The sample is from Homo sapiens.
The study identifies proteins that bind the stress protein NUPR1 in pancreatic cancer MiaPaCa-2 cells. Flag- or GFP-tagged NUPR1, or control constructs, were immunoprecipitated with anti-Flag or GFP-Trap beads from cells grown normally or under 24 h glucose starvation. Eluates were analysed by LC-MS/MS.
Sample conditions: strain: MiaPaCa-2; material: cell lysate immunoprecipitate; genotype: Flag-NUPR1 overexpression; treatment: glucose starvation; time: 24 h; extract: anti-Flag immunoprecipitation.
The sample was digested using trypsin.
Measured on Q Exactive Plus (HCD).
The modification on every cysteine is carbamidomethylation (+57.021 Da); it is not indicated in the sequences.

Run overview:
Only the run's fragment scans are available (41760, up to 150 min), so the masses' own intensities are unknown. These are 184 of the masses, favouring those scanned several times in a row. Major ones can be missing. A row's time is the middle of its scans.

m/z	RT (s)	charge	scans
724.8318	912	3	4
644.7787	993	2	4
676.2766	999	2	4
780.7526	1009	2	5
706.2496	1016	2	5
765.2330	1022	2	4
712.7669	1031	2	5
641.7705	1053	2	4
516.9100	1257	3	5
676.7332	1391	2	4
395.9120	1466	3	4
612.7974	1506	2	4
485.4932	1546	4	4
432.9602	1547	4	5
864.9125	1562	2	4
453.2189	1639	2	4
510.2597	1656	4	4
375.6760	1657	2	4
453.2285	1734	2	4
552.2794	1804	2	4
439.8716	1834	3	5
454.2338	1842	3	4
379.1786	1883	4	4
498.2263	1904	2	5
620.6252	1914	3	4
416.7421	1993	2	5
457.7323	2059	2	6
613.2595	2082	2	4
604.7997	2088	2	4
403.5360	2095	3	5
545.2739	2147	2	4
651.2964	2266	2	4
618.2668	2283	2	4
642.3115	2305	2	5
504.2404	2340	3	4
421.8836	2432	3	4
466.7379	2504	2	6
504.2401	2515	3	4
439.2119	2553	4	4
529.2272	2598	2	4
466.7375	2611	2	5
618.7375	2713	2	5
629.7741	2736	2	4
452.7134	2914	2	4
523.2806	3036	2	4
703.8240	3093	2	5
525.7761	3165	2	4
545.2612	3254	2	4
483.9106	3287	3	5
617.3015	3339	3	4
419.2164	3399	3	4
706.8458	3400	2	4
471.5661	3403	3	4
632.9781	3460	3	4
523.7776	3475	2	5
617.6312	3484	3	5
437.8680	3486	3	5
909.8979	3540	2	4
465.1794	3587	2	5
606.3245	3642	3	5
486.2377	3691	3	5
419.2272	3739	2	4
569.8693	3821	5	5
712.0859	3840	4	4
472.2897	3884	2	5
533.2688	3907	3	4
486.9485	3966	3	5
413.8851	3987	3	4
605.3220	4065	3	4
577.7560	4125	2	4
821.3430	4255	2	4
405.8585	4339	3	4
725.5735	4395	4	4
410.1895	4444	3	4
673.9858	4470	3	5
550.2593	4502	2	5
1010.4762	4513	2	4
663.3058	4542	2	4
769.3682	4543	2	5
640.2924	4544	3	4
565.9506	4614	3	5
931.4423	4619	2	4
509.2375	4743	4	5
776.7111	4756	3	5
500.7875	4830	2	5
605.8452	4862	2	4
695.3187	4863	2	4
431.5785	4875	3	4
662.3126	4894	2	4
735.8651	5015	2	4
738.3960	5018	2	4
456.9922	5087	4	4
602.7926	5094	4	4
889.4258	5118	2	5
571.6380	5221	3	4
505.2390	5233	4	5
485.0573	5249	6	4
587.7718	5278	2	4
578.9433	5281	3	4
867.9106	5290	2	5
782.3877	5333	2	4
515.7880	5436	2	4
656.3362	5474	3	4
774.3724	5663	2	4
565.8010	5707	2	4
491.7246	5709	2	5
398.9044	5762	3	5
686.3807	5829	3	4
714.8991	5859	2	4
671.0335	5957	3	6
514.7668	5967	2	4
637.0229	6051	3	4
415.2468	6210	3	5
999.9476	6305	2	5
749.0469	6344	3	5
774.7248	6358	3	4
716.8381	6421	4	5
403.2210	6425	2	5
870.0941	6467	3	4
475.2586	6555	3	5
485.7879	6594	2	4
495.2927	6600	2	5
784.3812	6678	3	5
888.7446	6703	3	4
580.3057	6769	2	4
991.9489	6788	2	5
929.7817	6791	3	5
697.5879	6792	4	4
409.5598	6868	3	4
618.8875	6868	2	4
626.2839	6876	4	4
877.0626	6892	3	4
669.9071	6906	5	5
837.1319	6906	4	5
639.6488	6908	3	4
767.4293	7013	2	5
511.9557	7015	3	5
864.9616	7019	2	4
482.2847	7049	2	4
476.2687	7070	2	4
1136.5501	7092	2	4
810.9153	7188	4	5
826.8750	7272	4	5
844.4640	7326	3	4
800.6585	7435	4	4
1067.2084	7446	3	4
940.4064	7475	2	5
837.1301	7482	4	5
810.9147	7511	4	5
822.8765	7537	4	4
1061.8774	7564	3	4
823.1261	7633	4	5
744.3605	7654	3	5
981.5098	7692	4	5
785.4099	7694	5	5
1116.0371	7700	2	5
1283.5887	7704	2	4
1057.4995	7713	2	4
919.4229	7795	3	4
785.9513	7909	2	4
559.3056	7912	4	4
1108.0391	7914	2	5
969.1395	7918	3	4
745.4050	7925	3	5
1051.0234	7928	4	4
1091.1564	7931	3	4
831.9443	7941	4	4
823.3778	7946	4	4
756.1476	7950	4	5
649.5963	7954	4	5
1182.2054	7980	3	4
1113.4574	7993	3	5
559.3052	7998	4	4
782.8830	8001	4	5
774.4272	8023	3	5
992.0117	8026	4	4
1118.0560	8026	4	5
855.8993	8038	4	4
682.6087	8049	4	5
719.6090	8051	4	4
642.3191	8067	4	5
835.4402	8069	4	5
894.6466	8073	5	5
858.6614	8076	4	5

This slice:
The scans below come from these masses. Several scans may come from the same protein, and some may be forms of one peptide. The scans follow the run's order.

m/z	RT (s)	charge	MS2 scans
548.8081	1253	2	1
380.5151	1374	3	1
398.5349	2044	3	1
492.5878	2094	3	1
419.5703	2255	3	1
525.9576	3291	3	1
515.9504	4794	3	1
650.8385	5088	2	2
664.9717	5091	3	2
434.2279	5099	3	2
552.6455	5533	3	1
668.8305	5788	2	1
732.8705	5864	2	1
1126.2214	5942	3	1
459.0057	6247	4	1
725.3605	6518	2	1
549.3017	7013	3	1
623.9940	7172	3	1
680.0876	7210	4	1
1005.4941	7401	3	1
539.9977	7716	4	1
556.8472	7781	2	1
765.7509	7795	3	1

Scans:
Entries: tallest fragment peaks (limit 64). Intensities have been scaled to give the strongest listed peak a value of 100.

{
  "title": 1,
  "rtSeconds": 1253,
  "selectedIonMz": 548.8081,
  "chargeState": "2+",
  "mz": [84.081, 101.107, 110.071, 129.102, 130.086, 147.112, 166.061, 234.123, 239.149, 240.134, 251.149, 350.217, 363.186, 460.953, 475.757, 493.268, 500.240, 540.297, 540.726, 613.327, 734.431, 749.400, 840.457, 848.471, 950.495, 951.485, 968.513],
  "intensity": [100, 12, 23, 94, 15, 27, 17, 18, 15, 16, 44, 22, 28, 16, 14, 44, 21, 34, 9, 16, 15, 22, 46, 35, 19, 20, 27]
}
Annotated peaks: 84.08 [K-NH3 immonium], 129.10 [y1-H2O], 840.46 [y7], 251.15 [int LH], 540.30 [p-NH3 2+], 363.19 [y3], 147.11 [y1], 968.51 [y8], 110.07 [H immonium], 500.24 [y4], 951.49 [y8-NH3], 950.50 [b8], 240.13 [b2-NH3], 613.33 [y5], 239.15 [b2-H2O], 130.09 [y1-NH3], 734.43 [b6], 475.76 [b8 2+], 101.11 [a1]
Match: KQNLLHSEK (confident)
Protein: Protein phosphatase 1 regulatory subunit 12A (PPP1R12A, O14974)

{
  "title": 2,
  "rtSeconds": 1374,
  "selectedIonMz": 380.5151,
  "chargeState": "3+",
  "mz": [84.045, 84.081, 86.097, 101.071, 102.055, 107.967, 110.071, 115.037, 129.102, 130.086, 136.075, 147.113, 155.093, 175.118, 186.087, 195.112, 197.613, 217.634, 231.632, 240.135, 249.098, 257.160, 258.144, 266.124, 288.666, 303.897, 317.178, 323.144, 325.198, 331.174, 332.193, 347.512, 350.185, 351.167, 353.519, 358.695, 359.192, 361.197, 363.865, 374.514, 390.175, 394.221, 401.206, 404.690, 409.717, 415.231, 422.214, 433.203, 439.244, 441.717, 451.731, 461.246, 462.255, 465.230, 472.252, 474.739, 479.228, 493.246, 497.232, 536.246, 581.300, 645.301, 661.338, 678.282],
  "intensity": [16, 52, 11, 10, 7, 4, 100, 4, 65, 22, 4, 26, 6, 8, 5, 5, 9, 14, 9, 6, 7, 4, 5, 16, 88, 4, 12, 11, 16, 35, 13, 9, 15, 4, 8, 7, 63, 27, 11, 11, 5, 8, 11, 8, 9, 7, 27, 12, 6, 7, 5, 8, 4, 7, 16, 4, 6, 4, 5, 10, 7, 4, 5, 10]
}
Annotated peaks: 110.07 [H immonium], 361.20 [y2], 325.20 [b3], 374.51 [p-H2O 3+], 678.28 [y5], 231.63 [b4 2+], 175.12 [y1], 390.18 [b7 2+], 462.26 [b4]
Match: RPAHSDDWR (probable)
Protein: Phospholipase D2 (PLD2, O14939)

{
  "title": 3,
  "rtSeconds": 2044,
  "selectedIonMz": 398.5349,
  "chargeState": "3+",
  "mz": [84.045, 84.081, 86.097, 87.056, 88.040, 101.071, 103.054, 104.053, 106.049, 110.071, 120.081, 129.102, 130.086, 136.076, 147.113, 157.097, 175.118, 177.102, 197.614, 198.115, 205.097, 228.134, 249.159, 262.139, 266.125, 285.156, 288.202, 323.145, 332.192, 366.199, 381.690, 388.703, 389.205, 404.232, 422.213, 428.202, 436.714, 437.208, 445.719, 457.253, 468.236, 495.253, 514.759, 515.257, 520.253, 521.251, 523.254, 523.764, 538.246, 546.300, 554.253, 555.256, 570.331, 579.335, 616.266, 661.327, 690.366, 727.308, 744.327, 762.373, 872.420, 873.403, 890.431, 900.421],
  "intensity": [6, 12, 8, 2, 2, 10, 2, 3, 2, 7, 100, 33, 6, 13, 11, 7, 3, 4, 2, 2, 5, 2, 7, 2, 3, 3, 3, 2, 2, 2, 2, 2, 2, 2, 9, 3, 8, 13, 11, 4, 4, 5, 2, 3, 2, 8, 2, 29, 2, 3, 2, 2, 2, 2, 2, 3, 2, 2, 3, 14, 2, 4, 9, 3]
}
Annotated peaks: 120.08 [F immonium], 129.10 [y1-H2O], 523.76 [y9 2+], 762.37 [y6], 437.21 [y7-NH3 2+], 84.08 [K-NH3 immonium], 147.11 [y1], 445.72 [y7 2+], 101.07 [Q immonium], 890.43 [y7], 436.71 [y7-H2O 2+], 157.10 [int GV], 130.09 [y1-NH3], 84.05 [Q-NH3 immonium], 495.25 [y8 2+], 205.10 [b2], 873.40 [y7-NH3], 177.10 [a2], 546.30 [y4], 515.26 [b5-H2O], 661.33 [y5], 285.16 [int GVQ], 88.04 [D immonium], 228.13 [int VQ], 381.69 [y6 2+], 872.42 [y7-H2O], 514.76 [y9-H2O 2+], 262.14 [y2]
Match: FGVQTDRQDK (confident)
Protein: Src substrate cortactin (CTTN, Q14247)

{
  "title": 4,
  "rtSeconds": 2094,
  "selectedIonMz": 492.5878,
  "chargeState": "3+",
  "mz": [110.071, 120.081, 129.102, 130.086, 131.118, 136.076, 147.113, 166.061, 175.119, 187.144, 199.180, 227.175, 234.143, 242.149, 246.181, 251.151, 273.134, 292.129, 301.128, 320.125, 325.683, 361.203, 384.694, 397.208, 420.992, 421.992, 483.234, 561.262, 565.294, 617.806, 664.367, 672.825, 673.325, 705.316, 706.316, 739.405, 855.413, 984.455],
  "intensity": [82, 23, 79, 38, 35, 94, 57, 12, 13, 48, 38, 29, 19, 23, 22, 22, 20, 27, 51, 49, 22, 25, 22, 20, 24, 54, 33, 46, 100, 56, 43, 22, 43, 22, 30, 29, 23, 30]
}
Annotated peaks: 136.08 [Y immonium], 110.07 [H immonium], 129.10 [y1-H2O], 147.11 [y1], 617.81 [y10 2+], 561.26 [y9 2+], 673.33 [y11-NH3 2+], 130.09 [y1-NH3], 984.46 [y8], 855.41 [y7], 242.15 [b2], 672.83 [y11-H2O 2+], 251.15 [int LH], 384.69 [y6 2+], 397.21 [y3], 234.14 [y2]
Match: LQLHESQKDYSK (confident)
Protein: a variant or close relative of Src substrate cortactin (CTTN, Q14247)

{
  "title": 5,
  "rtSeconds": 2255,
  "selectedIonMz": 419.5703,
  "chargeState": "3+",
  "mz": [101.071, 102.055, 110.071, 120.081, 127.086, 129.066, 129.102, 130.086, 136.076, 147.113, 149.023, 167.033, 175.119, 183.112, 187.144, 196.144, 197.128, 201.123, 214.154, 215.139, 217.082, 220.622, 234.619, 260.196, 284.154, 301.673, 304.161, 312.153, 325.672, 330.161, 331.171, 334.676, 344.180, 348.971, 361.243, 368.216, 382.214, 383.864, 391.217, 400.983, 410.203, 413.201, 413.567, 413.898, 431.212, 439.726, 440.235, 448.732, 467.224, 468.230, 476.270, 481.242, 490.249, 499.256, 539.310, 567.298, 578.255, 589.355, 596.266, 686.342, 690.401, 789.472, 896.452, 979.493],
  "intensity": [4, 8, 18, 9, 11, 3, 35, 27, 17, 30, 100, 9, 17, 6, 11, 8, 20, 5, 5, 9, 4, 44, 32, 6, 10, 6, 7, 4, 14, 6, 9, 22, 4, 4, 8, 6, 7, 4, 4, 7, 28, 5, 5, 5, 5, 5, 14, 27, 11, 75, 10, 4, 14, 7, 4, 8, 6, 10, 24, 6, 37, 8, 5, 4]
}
Annotated peaks: 468.23 [b4], 690.40 [y6], 129.10 [y1-H2O], 234.62 [b4 2+], 147.11 [y1], 130.09 [y1-NH3], 448.73 [b8 2+], 334.68 [b6 2+], 197.13 [int TI-H2O], 110.07 [H immonium], 325.67 [b6-H2O 2+], 490.25 [b9-H2O 2+], 440.24 [a4], 187.14 [int TI-CO], 476.27 [y4], 589.36 [y5], 284.15 [b5 2+], 331.17 [b3], 215.14 [int TI], 361.24 [y3], 789.47 [y7], 567.30 [b5], 499.26 [b9 2+], 382.21 [b7-H2O 2+], 183.11 [int VT-H2O], 260.20 [y2], 413.90 [p-H2O 3+ iso1], 431.21 [int TIDT], 201.12 [int VT], 896.45 [b8], 439.73 [b8-H2O 2+], 413.57 [p-H2O 3+], 217.08 [int DT], 979.49 [b9-H2O], 391.22 [b7 2+]
Match: RSSHVTIDTLK (confident)
Protein: Melanotransferrin (MELTF, P08582)

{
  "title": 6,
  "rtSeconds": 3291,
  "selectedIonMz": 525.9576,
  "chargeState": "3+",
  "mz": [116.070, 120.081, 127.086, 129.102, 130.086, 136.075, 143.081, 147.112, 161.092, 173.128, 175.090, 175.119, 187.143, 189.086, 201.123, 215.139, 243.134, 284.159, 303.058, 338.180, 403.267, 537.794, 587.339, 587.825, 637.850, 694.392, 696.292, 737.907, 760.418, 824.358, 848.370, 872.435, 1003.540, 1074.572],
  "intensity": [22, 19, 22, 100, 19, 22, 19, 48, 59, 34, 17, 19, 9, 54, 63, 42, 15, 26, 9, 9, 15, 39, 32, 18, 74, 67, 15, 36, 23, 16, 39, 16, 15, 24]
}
Annotated peaks: 129.10 [y1-H2O], 637.85 [y11 2+], 694.39 [y12 2+], 201.12 [int SL], 161.09 [a2], 189.09 [b2], 147.11 [y1], 215.14 [int LT], 537.79 [y9 2+], 737.91 [y13 2+], 173.13 [int SL-CO], 284.16 [b3-H2O], 1074.57 [y9], 760.42 [y6], 130.09 [y1-NH3], 243.13 [int IE], 403.27 [y3], 1003.54 [y8], 187.14 [int LT-CO]
Match: TSLTVADKIEDQKK (confident)
Protein: Kinesin-like protein KIF11 (KIF11, P52732)

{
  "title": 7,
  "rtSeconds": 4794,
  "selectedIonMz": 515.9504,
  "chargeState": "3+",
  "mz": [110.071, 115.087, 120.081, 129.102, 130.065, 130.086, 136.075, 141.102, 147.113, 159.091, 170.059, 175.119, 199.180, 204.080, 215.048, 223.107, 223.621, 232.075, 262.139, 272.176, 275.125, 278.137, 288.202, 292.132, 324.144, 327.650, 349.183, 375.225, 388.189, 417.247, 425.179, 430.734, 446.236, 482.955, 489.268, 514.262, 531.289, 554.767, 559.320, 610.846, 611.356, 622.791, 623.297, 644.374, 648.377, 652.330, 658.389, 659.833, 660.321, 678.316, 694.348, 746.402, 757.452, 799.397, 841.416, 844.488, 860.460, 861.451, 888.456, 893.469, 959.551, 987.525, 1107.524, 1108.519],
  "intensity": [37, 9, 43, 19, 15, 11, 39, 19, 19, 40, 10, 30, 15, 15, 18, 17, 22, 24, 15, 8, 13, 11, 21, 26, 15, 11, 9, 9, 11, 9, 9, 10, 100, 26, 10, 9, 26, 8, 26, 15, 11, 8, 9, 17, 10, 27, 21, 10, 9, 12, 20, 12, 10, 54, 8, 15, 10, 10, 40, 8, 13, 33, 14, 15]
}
Annotated peaks: 446.24 [y4], 888.46 [b8], 136.08 [Y immonium], 987.53 [b9], 175.12 [y1], 559.32 [y5], 223.62 [y4 2+], 658.39 [y6], 223.11 [a2], 678.32 [b6], 388.19 [b7 2+], 648.38 [y12 2+], 860.46 [a8], 349.18 [y3]
Match: SYSRPSPLVLPSSR (confident)
Protein: USP6 N-terminal-like protein (USP6NL, Q92738)

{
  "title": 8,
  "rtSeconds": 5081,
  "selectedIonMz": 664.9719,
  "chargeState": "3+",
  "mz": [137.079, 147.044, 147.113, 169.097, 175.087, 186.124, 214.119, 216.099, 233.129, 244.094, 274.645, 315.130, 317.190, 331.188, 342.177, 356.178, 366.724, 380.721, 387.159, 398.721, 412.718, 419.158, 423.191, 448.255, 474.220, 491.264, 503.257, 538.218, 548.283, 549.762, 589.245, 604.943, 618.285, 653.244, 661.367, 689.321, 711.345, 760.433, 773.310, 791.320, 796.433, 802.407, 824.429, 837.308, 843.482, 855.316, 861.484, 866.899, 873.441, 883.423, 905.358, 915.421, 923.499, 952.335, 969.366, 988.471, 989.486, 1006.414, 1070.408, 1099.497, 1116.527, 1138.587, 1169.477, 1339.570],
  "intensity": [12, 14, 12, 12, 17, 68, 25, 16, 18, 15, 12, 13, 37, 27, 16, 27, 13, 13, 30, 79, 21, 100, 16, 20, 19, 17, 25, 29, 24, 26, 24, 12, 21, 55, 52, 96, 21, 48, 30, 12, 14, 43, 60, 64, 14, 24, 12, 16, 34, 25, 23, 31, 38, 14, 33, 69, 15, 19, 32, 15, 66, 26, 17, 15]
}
Annotated peaks: none made
Match: no reliable match

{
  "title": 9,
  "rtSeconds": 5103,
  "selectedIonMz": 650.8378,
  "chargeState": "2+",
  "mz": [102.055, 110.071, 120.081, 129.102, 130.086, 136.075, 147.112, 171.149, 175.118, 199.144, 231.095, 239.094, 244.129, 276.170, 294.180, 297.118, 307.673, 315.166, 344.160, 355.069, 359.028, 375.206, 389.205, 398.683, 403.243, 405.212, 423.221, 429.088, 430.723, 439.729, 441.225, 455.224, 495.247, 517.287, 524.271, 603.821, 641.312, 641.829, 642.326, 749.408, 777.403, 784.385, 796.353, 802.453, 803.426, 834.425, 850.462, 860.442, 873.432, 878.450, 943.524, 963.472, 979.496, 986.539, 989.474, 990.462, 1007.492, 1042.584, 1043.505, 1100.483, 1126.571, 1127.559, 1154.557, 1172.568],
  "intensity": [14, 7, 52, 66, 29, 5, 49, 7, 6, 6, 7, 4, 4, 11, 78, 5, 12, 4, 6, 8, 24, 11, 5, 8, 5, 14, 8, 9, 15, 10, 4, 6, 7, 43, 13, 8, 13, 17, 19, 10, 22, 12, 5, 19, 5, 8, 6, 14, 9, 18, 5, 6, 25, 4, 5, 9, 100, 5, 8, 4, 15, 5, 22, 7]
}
Annotated peaks: 1007.49 [b8], 294.18 [y2], 129.10 [y1-H2O], 120.08 [F immonium], 147.11 [y1], 517.29 [b4], 130.09 [y1-NH3], 979.50 [a8], 777.40 [b6], 1154.56 [b9], 642.33 [p-NH3 2+], 878.45 [b7], 641.83 [p-H2O 2+], 430.72 [b7-H2O 2+], 1126.57 [a9], 102.06 [E immonium], 405.21 [y3-H2O], 860.44 [b7-H2O], 524.27 [y4], 784.39 [y6], 307.67 [b5 2+], 276.17 [y2-H2O], 749.41 [a6], 439.73 [b7 2+], 990.46 [b8-NH3], 423.22 [y3], 495.25 [b8-H2O 2+], 231.10 [int TE], 403.24 [b3], 136.08 [Y immonium], 389.21 [b6 2+], 989.47 [b8-H2O]
Match: RVFNPYTEFK (confident)
Protein: EF-hand domain-containing protein D2 (EFHD2, Q96C19)

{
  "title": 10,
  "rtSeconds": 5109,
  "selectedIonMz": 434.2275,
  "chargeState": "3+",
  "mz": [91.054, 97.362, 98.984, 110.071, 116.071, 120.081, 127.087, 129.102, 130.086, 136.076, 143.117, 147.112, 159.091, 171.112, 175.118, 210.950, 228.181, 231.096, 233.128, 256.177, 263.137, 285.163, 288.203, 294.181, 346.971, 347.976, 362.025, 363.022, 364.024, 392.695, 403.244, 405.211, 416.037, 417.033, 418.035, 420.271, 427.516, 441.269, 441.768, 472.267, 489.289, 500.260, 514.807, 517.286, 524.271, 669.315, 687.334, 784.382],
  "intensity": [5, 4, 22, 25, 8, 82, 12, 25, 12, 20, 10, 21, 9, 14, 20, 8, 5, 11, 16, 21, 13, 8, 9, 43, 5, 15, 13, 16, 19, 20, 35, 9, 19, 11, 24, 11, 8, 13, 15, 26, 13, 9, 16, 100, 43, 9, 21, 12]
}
The same neutral mass as scan 9, in a different charge state and at about the same time. The peaks in common include scan 9's b3, b4, y1, y2, y4 and y6.
Annotated peaks: 517.29 [b4], 120.08 [b2-NH3 2+], 524.27 [y4], 294.18 [y2], 403.24 [b3], 129.10 [y1-H2O], 147.11 [y1], 256.18 [b2], 687.33 [y5], 136.08 [Y immonium], 392.70 [y6 2+], 489.29 [a4], 130.09 [y1-NH3], 784.38 [y6], 231.10 [int TE], 405.21 [y3-H2O], 669.32 [y5-H2O], 500.26 [b4-NH3], 228.18 [a2]
Match: RVFNPYTEFK (confident)
Protein: EF-hand domain-containing protein D2 (EFHD2, Q96C19)

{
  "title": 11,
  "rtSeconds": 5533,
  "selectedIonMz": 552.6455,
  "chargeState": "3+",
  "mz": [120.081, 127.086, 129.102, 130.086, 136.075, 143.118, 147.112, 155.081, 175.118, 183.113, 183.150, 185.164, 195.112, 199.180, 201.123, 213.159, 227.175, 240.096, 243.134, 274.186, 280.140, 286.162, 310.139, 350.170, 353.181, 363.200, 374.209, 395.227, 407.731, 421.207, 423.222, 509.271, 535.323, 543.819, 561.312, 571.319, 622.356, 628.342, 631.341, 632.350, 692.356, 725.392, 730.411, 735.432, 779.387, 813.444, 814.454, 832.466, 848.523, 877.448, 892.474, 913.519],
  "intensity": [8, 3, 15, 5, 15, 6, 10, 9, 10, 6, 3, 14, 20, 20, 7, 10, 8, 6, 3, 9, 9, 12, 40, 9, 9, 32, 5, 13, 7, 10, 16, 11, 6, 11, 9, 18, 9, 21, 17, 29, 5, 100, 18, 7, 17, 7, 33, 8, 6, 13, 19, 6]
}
Annotated peaks: 725.39 [y7], 814.45 [b9-H2O], 363.20 [y7 2+], 632.35 [b7], 628.34 [y6], 571.32 [y5], 286.16 [y5 2+], 175.12 [y1], 274.19 [y2], 280.14 [b3], 561.31 [b6], 155.08 [int PG], 832.47 [b9], 407.73 [b9-H2O 2+], 201.12 [int VT], 183.11 [int VT-H2O], 913.52 [b10-H2O], 127.09 [int PG-CO]
Match: AAHPALAVTVPGPAEVR (confident)
Protein: USP6 N-terminal-like protein (USP6NL, Q92738)

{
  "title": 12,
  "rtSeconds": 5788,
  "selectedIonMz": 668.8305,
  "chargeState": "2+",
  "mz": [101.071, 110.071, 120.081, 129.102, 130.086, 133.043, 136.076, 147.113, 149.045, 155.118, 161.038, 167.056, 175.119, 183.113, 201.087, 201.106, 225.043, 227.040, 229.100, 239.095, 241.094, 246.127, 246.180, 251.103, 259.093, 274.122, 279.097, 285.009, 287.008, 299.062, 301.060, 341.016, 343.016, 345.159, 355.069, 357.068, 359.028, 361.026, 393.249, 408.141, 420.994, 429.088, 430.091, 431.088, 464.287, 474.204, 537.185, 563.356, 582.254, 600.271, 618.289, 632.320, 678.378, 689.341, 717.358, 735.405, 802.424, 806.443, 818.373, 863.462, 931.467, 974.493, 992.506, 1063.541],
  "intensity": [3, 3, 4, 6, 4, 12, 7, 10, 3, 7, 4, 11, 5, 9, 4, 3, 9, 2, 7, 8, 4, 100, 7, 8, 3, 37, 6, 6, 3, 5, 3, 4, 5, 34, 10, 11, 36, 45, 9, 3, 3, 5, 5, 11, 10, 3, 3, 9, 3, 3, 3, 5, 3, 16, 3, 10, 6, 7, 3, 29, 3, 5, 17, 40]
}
Annotated peaks: 246.13 [a2], 1063.54 [y11], 274.12 [b2], 345.16 [b3], 863.46 [y9], 992.51 [y10], 133.04 [a1], 464.29 [y4], 147.11 [y1], 735.41 [y7], 393.25 [y3], 563.36 [y5], 246.18 [y2], 806.44 [y8], 129.10 [y1-H2O], 974.49 [y10-H2O], 120.08 [F immonium], 201.09 [int AE], 130.09 [y1-NH3], 474.20 [b4], 678.38 [y6]
Match: CLAEGAGDVAFVK (confident)
Protein: Melanotransferrin (MELTF, P08582)
Probable second peptide in the scan: DYEEIGPSICR (2+, m/z 669.80): 175.12 [y1], 279.10 [b2], 408.14 [b3], 537.19 [b4], 632.32 [y5], 689.34 [y6], 802.42 [y7], 931.47 [y8]

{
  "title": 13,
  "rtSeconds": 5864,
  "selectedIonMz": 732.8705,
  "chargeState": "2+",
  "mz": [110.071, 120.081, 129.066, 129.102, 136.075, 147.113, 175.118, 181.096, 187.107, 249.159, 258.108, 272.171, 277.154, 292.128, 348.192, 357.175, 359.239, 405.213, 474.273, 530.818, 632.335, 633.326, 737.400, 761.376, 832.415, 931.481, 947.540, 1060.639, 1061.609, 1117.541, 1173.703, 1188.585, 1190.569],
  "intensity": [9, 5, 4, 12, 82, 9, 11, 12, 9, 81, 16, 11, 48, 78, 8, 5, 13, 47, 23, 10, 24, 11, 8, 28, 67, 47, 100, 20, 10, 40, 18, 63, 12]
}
Annotated peaks: 136.08 [Y immonium], 249.16 [a2], 832.42 [y8], 1188.59 [y12], 277.15 [b2], 405.21 [b4], 931.48 [y9], 1117.54 [y11], 761.38 [y7], 632.34 [y6], 258.11 [int AGE], 359.24 [y3], 175.12 [y1], 633.33 [b6], 348.19 [b3], 357.18 [int AGEV], 129.07 [int AG]
Match: YLAGEVAESADIAR (confident)
Protein: SAC3 domain-containing protein 1 (SAC3D1, A6NKF1)

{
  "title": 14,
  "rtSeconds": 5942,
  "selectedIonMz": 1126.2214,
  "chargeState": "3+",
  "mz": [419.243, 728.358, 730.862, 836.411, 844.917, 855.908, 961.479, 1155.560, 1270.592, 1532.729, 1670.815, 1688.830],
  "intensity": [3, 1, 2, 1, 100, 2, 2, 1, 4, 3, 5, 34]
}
Annotated peaks: 844.92 [b15 2+], 1688.83 [b15], 1670.82 [b15-H2O], 836.41 [b15-NH3 2+]
Match: AVASLPPEQM[Oxidation]FELMKQMKLCVQNSPQEAR (possible); alternatively AVASLPPEQMFELM[Oxidation]KQMKLCVQNSPQEAR (unlikely)
Too few site-determining ions to place the modification firmly.
Protein: Cleavage stimulation factor subunit 2 (CSTF2, P33240), if the peptide is right

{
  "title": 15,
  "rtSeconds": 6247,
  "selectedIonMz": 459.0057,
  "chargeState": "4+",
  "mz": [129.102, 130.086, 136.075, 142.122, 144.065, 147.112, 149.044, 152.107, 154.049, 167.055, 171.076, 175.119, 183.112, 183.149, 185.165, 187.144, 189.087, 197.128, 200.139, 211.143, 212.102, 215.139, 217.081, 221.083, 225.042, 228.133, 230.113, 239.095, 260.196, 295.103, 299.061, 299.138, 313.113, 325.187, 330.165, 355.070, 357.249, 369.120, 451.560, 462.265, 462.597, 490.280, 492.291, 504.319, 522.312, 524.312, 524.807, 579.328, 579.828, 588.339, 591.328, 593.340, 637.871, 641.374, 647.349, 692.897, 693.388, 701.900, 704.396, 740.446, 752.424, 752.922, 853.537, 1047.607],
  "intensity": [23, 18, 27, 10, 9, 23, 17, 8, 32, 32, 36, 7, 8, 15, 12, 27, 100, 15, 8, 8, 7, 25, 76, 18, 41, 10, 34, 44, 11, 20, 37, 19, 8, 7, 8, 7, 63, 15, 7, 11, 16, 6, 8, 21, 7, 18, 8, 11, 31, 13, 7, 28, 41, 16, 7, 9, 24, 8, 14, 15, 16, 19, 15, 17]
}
Annotated peaks: 189.09 [a2], 217.08 [b2], 357.25 [y3], 637.87 [y11 2+], 230.11 [int TQ], 579.83 [y10-NH3 2+], 187.14 [int LT-CO], 215.14 [int LT], 693.39 [y12-NH3 2+], 147.11 [y1], 129.10 [y1-H2O], 504.32 [y4], 752.92 [y13 2+ iso1], 524.31 [y9 2+], 130.09 [y1-NH3], 1047.61 [y9], 752.42 [y13 2+], 641.37 [y5], 197.13 [int LT-H2O], 183.15 [int PL-CO], 740.45 [y6], 588.34 [y10 2+], 260.20 [y2], 228.13 [int QV], 200.14 [int QV-CO], 330.17 [b3], 211.14 [int PL], 701.90 [y12 2+], 212.10 [int TQ-H2O]
Match: SELTQVQGHLVHFPLK (confident)
Protein: Phospholipase D2 (PLD2, O14939)

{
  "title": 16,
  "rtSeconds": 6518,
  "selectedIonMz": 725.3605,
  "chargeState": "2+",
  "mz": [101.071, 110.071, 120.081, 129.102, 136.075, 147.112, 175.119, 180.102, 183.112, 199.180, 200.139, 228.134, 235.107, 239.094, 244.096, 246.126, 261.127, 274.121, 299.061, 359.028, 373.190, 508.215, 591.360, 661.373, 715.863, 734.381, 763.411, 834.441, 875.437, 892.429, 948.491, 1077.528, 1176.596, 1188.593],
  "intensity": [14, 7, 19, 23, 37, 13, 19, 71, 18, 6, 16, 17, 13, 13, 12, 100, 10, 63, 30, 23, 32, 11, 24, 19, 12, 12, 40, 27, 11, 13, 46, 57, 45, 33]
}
Annotated peaks: 246.13 [a2], 274.12 [b2], 1077.53 [y10], 948.49 [y9], 1176.60 [y11], 763.41 [y7], 373.19 [b3], 834.44 [y8], 591.36 [y5], 120.08 [F immonium], 175.12 [y1]
Match: CLVENAGDVAFVR (confident)
Protein: Melanotransferrin (MELTF, P08582)

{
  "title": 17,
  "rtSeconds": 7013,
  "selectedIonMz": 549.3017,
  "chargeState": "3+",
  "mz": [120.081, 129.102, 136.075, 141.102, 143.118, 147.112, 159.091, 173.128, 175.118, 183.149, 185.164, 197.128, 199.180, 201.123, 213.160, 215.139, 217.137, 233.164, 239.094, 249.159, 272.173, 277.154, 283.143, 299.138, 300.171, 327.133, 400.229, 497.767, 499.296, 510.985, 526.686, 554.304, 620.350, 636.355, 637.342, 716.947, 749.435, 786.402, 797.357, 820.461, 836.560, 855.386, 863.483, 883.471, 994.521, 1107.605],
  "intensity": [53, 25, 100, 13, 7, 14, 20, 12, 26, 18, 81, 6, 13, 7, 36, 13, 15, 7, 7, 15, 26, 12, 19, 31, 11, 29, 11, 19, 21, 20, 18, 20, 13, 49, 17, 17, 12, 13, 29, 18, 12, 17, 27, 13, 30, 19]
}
Annotated peaks: 136.08 [Y immonium], 185.16 [a2], 636.36 [y5], 213.16 [b2], 299.14 [int YY-CO], 994.52 [y8], 327.13 [int YY], 863.48 [y7], 175.12 [y1], 272.17 [y2], 499.30 [y4], 554.30 [y9 2+], 1107.61 [y9], 497.77 [y8 2+], 249.16 [int YL-CO], 277.15 [int YL], 749.44 [y6], 400.23 [y3]
Match: IVYYLMNIHVQPR (confident)
Protein: 6-phosphofructo-2-kinase/fructose-2,6-bisphosphatase 3 (PFKFB3, Q16875) (or a close relative)

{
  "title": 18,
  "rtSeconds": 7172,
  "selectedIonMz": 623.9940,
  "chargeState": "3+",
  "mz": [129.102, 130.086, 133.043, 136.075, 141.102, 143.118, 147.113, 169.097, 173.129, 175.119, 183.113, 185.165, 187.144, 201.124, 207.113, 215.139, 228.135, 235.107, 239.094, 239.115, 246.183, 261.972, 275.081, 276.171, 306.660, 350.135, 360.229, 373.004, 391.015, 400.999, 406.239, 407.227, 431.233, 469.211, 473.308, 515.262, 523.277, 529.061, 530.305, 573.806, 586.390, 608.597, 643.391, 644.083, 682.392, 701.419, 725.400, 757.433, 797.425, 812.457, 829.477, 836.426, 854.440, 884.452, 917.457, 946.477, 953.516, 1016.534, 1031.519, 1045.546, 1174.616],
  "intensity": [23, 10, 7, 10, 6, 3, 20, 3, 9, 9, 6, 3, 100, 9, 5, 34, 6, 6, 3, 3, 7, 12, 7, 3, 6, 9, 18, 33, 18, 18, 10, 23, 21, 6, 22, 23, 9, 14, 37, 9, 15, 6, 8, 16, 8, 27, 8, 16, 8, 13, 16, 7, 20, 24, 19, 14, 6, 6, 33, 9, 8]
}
Annotated peaks: 530.31 [y5], 515.26 [b4], 431.23 [y4], 854.44 [b7], 917.46 [y8], 757.43 [y7], 136.08 [Y immonium], 175.12 [y1], 643.39 [y6], 725.40 [b6], 836.43 [b7-H2O], 133.04 [C(cam) immonium], 953.52 [b8], 306.66 [b5 2+], 228.14 [int VAG], 1016.53 [y9], 239.12 [b2]
Match: HTYLPLEVCNIVAGQR (confident)
Protein: Protein argonaute-2 (AGO2, Q9UKV8) (or a close relative)

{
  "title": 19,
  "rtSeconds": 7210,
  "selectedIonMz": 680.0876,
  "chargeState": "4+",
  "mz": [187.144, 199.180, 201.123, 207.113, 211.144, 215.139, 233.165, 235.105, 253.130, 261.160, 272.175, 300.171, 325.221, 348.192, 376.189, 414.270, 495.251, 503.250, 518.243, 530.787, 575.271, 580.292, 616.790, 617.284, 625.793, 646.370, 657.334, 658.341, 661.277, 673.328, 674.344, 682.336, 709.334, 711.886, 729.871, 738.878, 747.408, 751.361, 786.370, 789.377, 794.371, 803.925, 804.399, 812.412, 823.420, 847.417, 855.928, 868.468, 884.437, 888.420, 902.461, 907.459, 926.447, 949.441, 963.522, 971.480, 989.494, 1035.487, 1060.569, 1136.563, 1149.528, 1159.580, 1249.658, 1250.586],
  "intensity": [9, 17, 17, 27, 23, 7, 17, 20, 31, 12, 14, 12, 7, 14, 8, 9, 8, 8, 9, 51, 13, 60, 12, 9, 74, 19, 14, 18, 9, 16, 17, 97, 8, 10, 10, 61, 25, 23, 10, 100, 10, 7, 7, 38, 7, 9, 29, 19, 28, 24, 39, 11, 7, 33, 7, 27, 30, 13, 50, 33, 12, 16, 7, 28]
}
Annotated peaks: none made
Match: none found

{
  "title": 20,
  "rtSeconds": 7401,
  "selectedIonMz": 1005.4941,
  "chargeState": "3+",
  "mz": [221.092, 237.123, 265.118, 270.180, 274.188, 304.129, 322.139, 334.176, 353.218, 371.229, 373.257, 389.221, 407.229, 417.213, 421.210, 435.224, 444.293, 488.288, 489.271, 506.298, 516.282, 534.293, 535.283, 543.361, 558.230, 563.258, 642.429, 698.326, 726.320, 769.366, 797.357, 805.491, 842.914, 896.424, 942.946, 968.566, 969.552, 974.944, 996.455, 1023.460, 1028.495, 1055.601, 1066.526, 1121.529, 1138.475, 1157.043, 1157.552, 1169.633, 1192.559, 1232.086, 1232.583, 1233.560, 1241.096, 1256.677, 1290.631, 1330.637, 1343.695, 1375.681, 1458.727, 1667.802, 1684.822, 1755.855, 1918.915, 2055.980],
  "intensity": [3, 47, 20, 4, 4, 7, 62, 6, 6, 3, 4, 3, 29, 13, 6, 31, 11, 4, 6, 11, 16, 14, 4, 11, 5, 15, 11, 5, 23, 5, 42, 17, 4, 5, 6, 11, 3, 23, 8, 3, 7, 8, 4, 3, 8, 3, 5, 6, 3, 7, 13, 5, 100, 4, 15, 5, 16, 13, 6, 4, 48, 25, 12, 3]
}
Annotated peaks: 1241.10 [y23 2+], 322.14 [b3], 1684.82 [y15], 237.12 [a2], 435.22 [b4], 407.23 [a4], 1755.86 [y16], 265.12 [b2], 805.49 [y7], 1343.70 [y12], 516.28 [b5-H2O], 1290.63 [y24 2+], 563.26 [int PAAGEH], 534.29 [b5], 1232.58 [y23-NH3 2+], 1375.68 [y26 2+], 417.21 [b4-H2O], 1918.92 [y17], 543.36 [y5], 642.43 [y6], 506.30 [a5], 444.29 [y4], 968.57 [y8], 1055.60 [y9], 1232.09 [y23-H2O 2+], 304.13 [b3-H2O], 1028.50 [y18 2+], 1169.63 [y10], 1458.73 [y13], 334.18 [int YGL], 1330.64 [b13], 1157.55 [y21 2+ iso1], 842.91 [y15 2+], 270.18 [int GLV], 373.26 [y3], 1667.80 [y15-NH3], 274.19 [y2], 1256.68 [y11], 1121.53 [y20 2+], 2055.98 [y18], 1157.04 [y21 2+], 1192.56 [y22 2+], 221.09 [int YG]
Match: TYGLVPAAGEHYAPEDSSNSYYVVAVVR (probable)
Protein: Melanotransferrin (MELTF, P08582)

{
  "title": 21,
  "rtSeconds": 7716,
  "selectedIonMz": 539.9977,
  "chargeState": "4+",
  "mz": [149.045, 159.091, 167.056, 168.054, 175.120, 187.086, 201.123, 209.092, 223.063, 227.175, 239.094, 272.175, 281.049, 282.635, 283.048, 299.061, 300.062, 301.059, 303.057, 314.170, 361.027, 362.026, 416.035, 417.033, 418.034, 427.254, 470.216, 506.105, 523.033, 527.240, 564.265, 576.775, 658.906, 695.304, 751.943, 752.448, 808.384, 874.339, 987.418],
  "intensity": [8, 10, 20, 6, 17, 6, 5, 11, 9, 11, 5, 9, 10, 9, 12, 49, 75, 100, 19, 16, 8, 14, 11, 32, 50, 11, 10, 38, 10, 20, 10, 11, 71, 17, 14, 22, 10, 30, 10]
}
Annotated peaks: 874.34 [b7-H2O], 527.24 [y8 2+], 175.12 [y1], 695.30 [y5], 209.09 [b2-H2O], 576.78 [y9 2+], 987.42 [b8-H2O], 470.22 [y7 2+], 808.38 [y6], 564.27 [y4], 282.64 [y4 2+]
Match: EPDCFKDIVNMLMHHDR (probable)
Protein: Glycogen phosphorylase, brain form (PYGB, P11216)

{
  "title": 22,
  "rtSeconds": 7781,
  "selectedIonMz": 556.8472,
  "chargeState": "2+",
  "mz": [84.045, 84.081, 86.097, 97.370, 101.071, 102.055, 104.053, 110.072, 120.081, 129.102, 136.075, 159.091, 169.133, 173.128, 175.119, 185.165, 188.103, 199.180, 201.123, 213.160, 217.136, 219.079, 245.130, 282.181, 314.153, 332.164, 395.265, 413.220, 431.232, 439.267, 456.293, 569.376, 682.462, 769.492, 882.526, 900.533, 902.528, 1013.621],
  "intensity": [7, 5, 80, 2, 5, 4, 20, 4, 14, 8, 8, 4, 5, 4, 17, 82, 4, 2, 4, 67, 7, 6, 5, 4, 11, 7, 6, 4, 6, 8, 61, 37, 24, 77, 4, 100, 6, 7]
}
Annotated peaks: 900.53 [y8], 185.17 [a2], 86.10 [L/I immonium], 769.49 [y7], 213.16 [b2], 456.29 [y4], 569.38 [y5], 682.46 [y6], 104.05 [M immonium], 175.12 [y1], 314.15 [int LMS-H2O], 439.27 [y4-NH3], 332.16 [int LMS], 1013.62 [y9], 217.14 [int LM-CO], 219.08 [int MS], 431.23 [b4], 395.27 [int LPLA], 245.13 [int LM], 201.12 [int SL], 413.22 [b4-H2O], 282.18 [int PLA], 173.13 [int SL-CO], 882.53 [y8-H2O]
Match: VLMSLLPLAR (confident)
Protein: Phospholipase D2 (PLD2, O14939)

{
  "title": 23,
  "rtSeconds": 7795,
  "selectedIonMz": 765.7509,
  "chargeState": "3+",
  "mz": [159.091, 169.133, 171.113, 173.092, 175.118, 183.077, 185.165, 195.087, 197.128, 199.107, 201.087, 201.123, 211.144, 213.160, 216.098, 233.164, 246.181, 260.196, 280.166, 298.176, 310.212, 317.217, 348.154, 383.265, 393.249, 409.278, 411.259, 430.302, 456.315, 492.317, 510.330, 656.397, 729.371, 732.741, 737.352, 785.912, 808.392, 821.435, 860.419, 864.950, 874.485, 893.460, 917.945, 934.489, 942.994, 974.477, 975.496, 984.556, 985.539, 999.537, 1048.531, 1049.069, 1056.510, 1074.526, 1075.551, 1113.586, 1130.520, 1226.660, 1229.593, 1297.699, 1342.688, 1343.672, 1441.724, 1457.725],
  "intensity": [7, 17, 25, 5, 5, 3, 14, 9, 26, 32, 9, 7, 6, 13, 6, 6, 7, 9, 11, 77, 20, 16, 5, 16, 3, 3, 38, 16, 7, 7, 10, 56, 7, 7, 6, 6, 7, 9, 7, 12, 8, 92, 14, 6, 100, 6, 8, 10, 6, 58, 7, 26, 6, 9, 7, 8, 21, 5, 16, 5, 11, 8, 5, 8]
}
Annotated peaks: 942.99 [y18 2+], 893.46 [y17 2+], 298.18 [b3], 999.54 [y19 2+], 656.40 [y6], 411.26 [b4], 199.11 [b2], 1049.07 [y20 2+], 197.13 [int PV], 171.11 [a2], 310.21 [int PVI], 169.13 [int PV-CO], 430.30 [y4], 383.27 [a4], 317.22 [y3], 185.17 [int VI-CO], 213.16 [int VI], 864.95 [y16 2+], 280.17 [b3-H2O], 510.33 [b5], 260.20 [y2], 821.44 [y15 2+], 1113.59 [y10], 729.37 [y13 2+], 492.32 [b5-H2O], 785.91 [y14 2+], 934.49 [y18-NH3 2+], 216.10 [int GSA], 1226.66 [y11], 1297.70 [y12], 393.25 [b4-H2O], 409.28 [int PVIV]
Match: TPVIVGSALCALEGRDPELGLK (confident)
Protein: Elongation factor Tu, mitochondrial (TUFM, P49411)

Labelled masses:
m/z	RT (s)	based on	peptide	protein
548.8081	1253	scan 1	KQNLLHSEK	PPP1R12A
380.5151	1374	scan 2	RPAHSDDWR	PLD2
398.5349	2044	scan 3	FGVQTDRQDK	CTTN
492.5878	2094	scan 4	LQLHESQKDYSK	a variant or close relative of CTTN
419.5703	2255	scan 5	RSSHVTIDTLK	MELTF
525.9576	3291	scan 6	TSLTVADKIEDQKK	KIF11
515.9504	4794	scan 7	SYSRPSPLVLPSSR	USP6NL
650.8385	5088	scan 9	RVFNPYTEFK	EFHD2
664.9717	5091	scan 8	unassigned	-
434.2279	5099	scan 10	RVFNPYTEFK	EFHD2
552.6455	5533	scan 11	AAHPALAVTVPGPAEVR	USP6NL
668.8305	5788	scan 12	CLAEGAGDVAFVK	MELTF
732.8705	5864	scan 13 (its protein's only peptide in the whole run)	YLAGEVAESADIAR	SAC3D1 (rests on one peptide)
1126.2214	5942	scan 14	AVASLPPEQM[Oxidation]FELMKQMKLCVQNSPQEAR (only a guess)	CSTF2, if the peptide is right
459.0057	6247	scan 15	SELTQVQGHLVHFPLK	PLD2
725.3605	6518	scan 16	CLVENAGDVAFVR	MELTF
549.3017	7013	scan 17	IVYYLMNIHVQPR	PFKFB3 (or a close relative)
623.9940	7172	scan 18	HTYLPLEVCNIVAGQR	AGO2 (or a close relative)
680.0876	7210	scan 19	unassigned	-
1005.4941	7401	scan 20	TYGLVPAAGEHYAPEDSSNSYYVVAVVR	MELTF
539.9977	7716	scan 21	EPDCFKDIVNMLMHHDR	PYGB
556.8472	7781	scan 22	VLMSLLPLAR	PLD2
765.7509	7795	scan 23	TPVIVGSALCALEGRDPELGLK	TUFM

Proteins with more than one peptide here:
- Scans 2, 15 and 22: 3 peptides of Phospholipase D2 (PLD2, O14939). These scans cover residues 119-128, 374-382 and 894-909 of its 933 residues.
- Scans 3 and 4: 2 peptides of Src substrate cortactin (CTTN, Q14247) or of its close relatives.
- Scans 5, 12, 16 and 20: 4 peptides of Melanotransferrin (MELTF, P08582). These scans cover residues 115-125, 216-228, 431-458 and 562-574 of its 738 residues.
- Scans 7 and 11: 2 peptides of USP6 N-terminal-like protein (USP6NL, Q92738). These scans cover residues 510-526 and 684-697 of its 828 residues.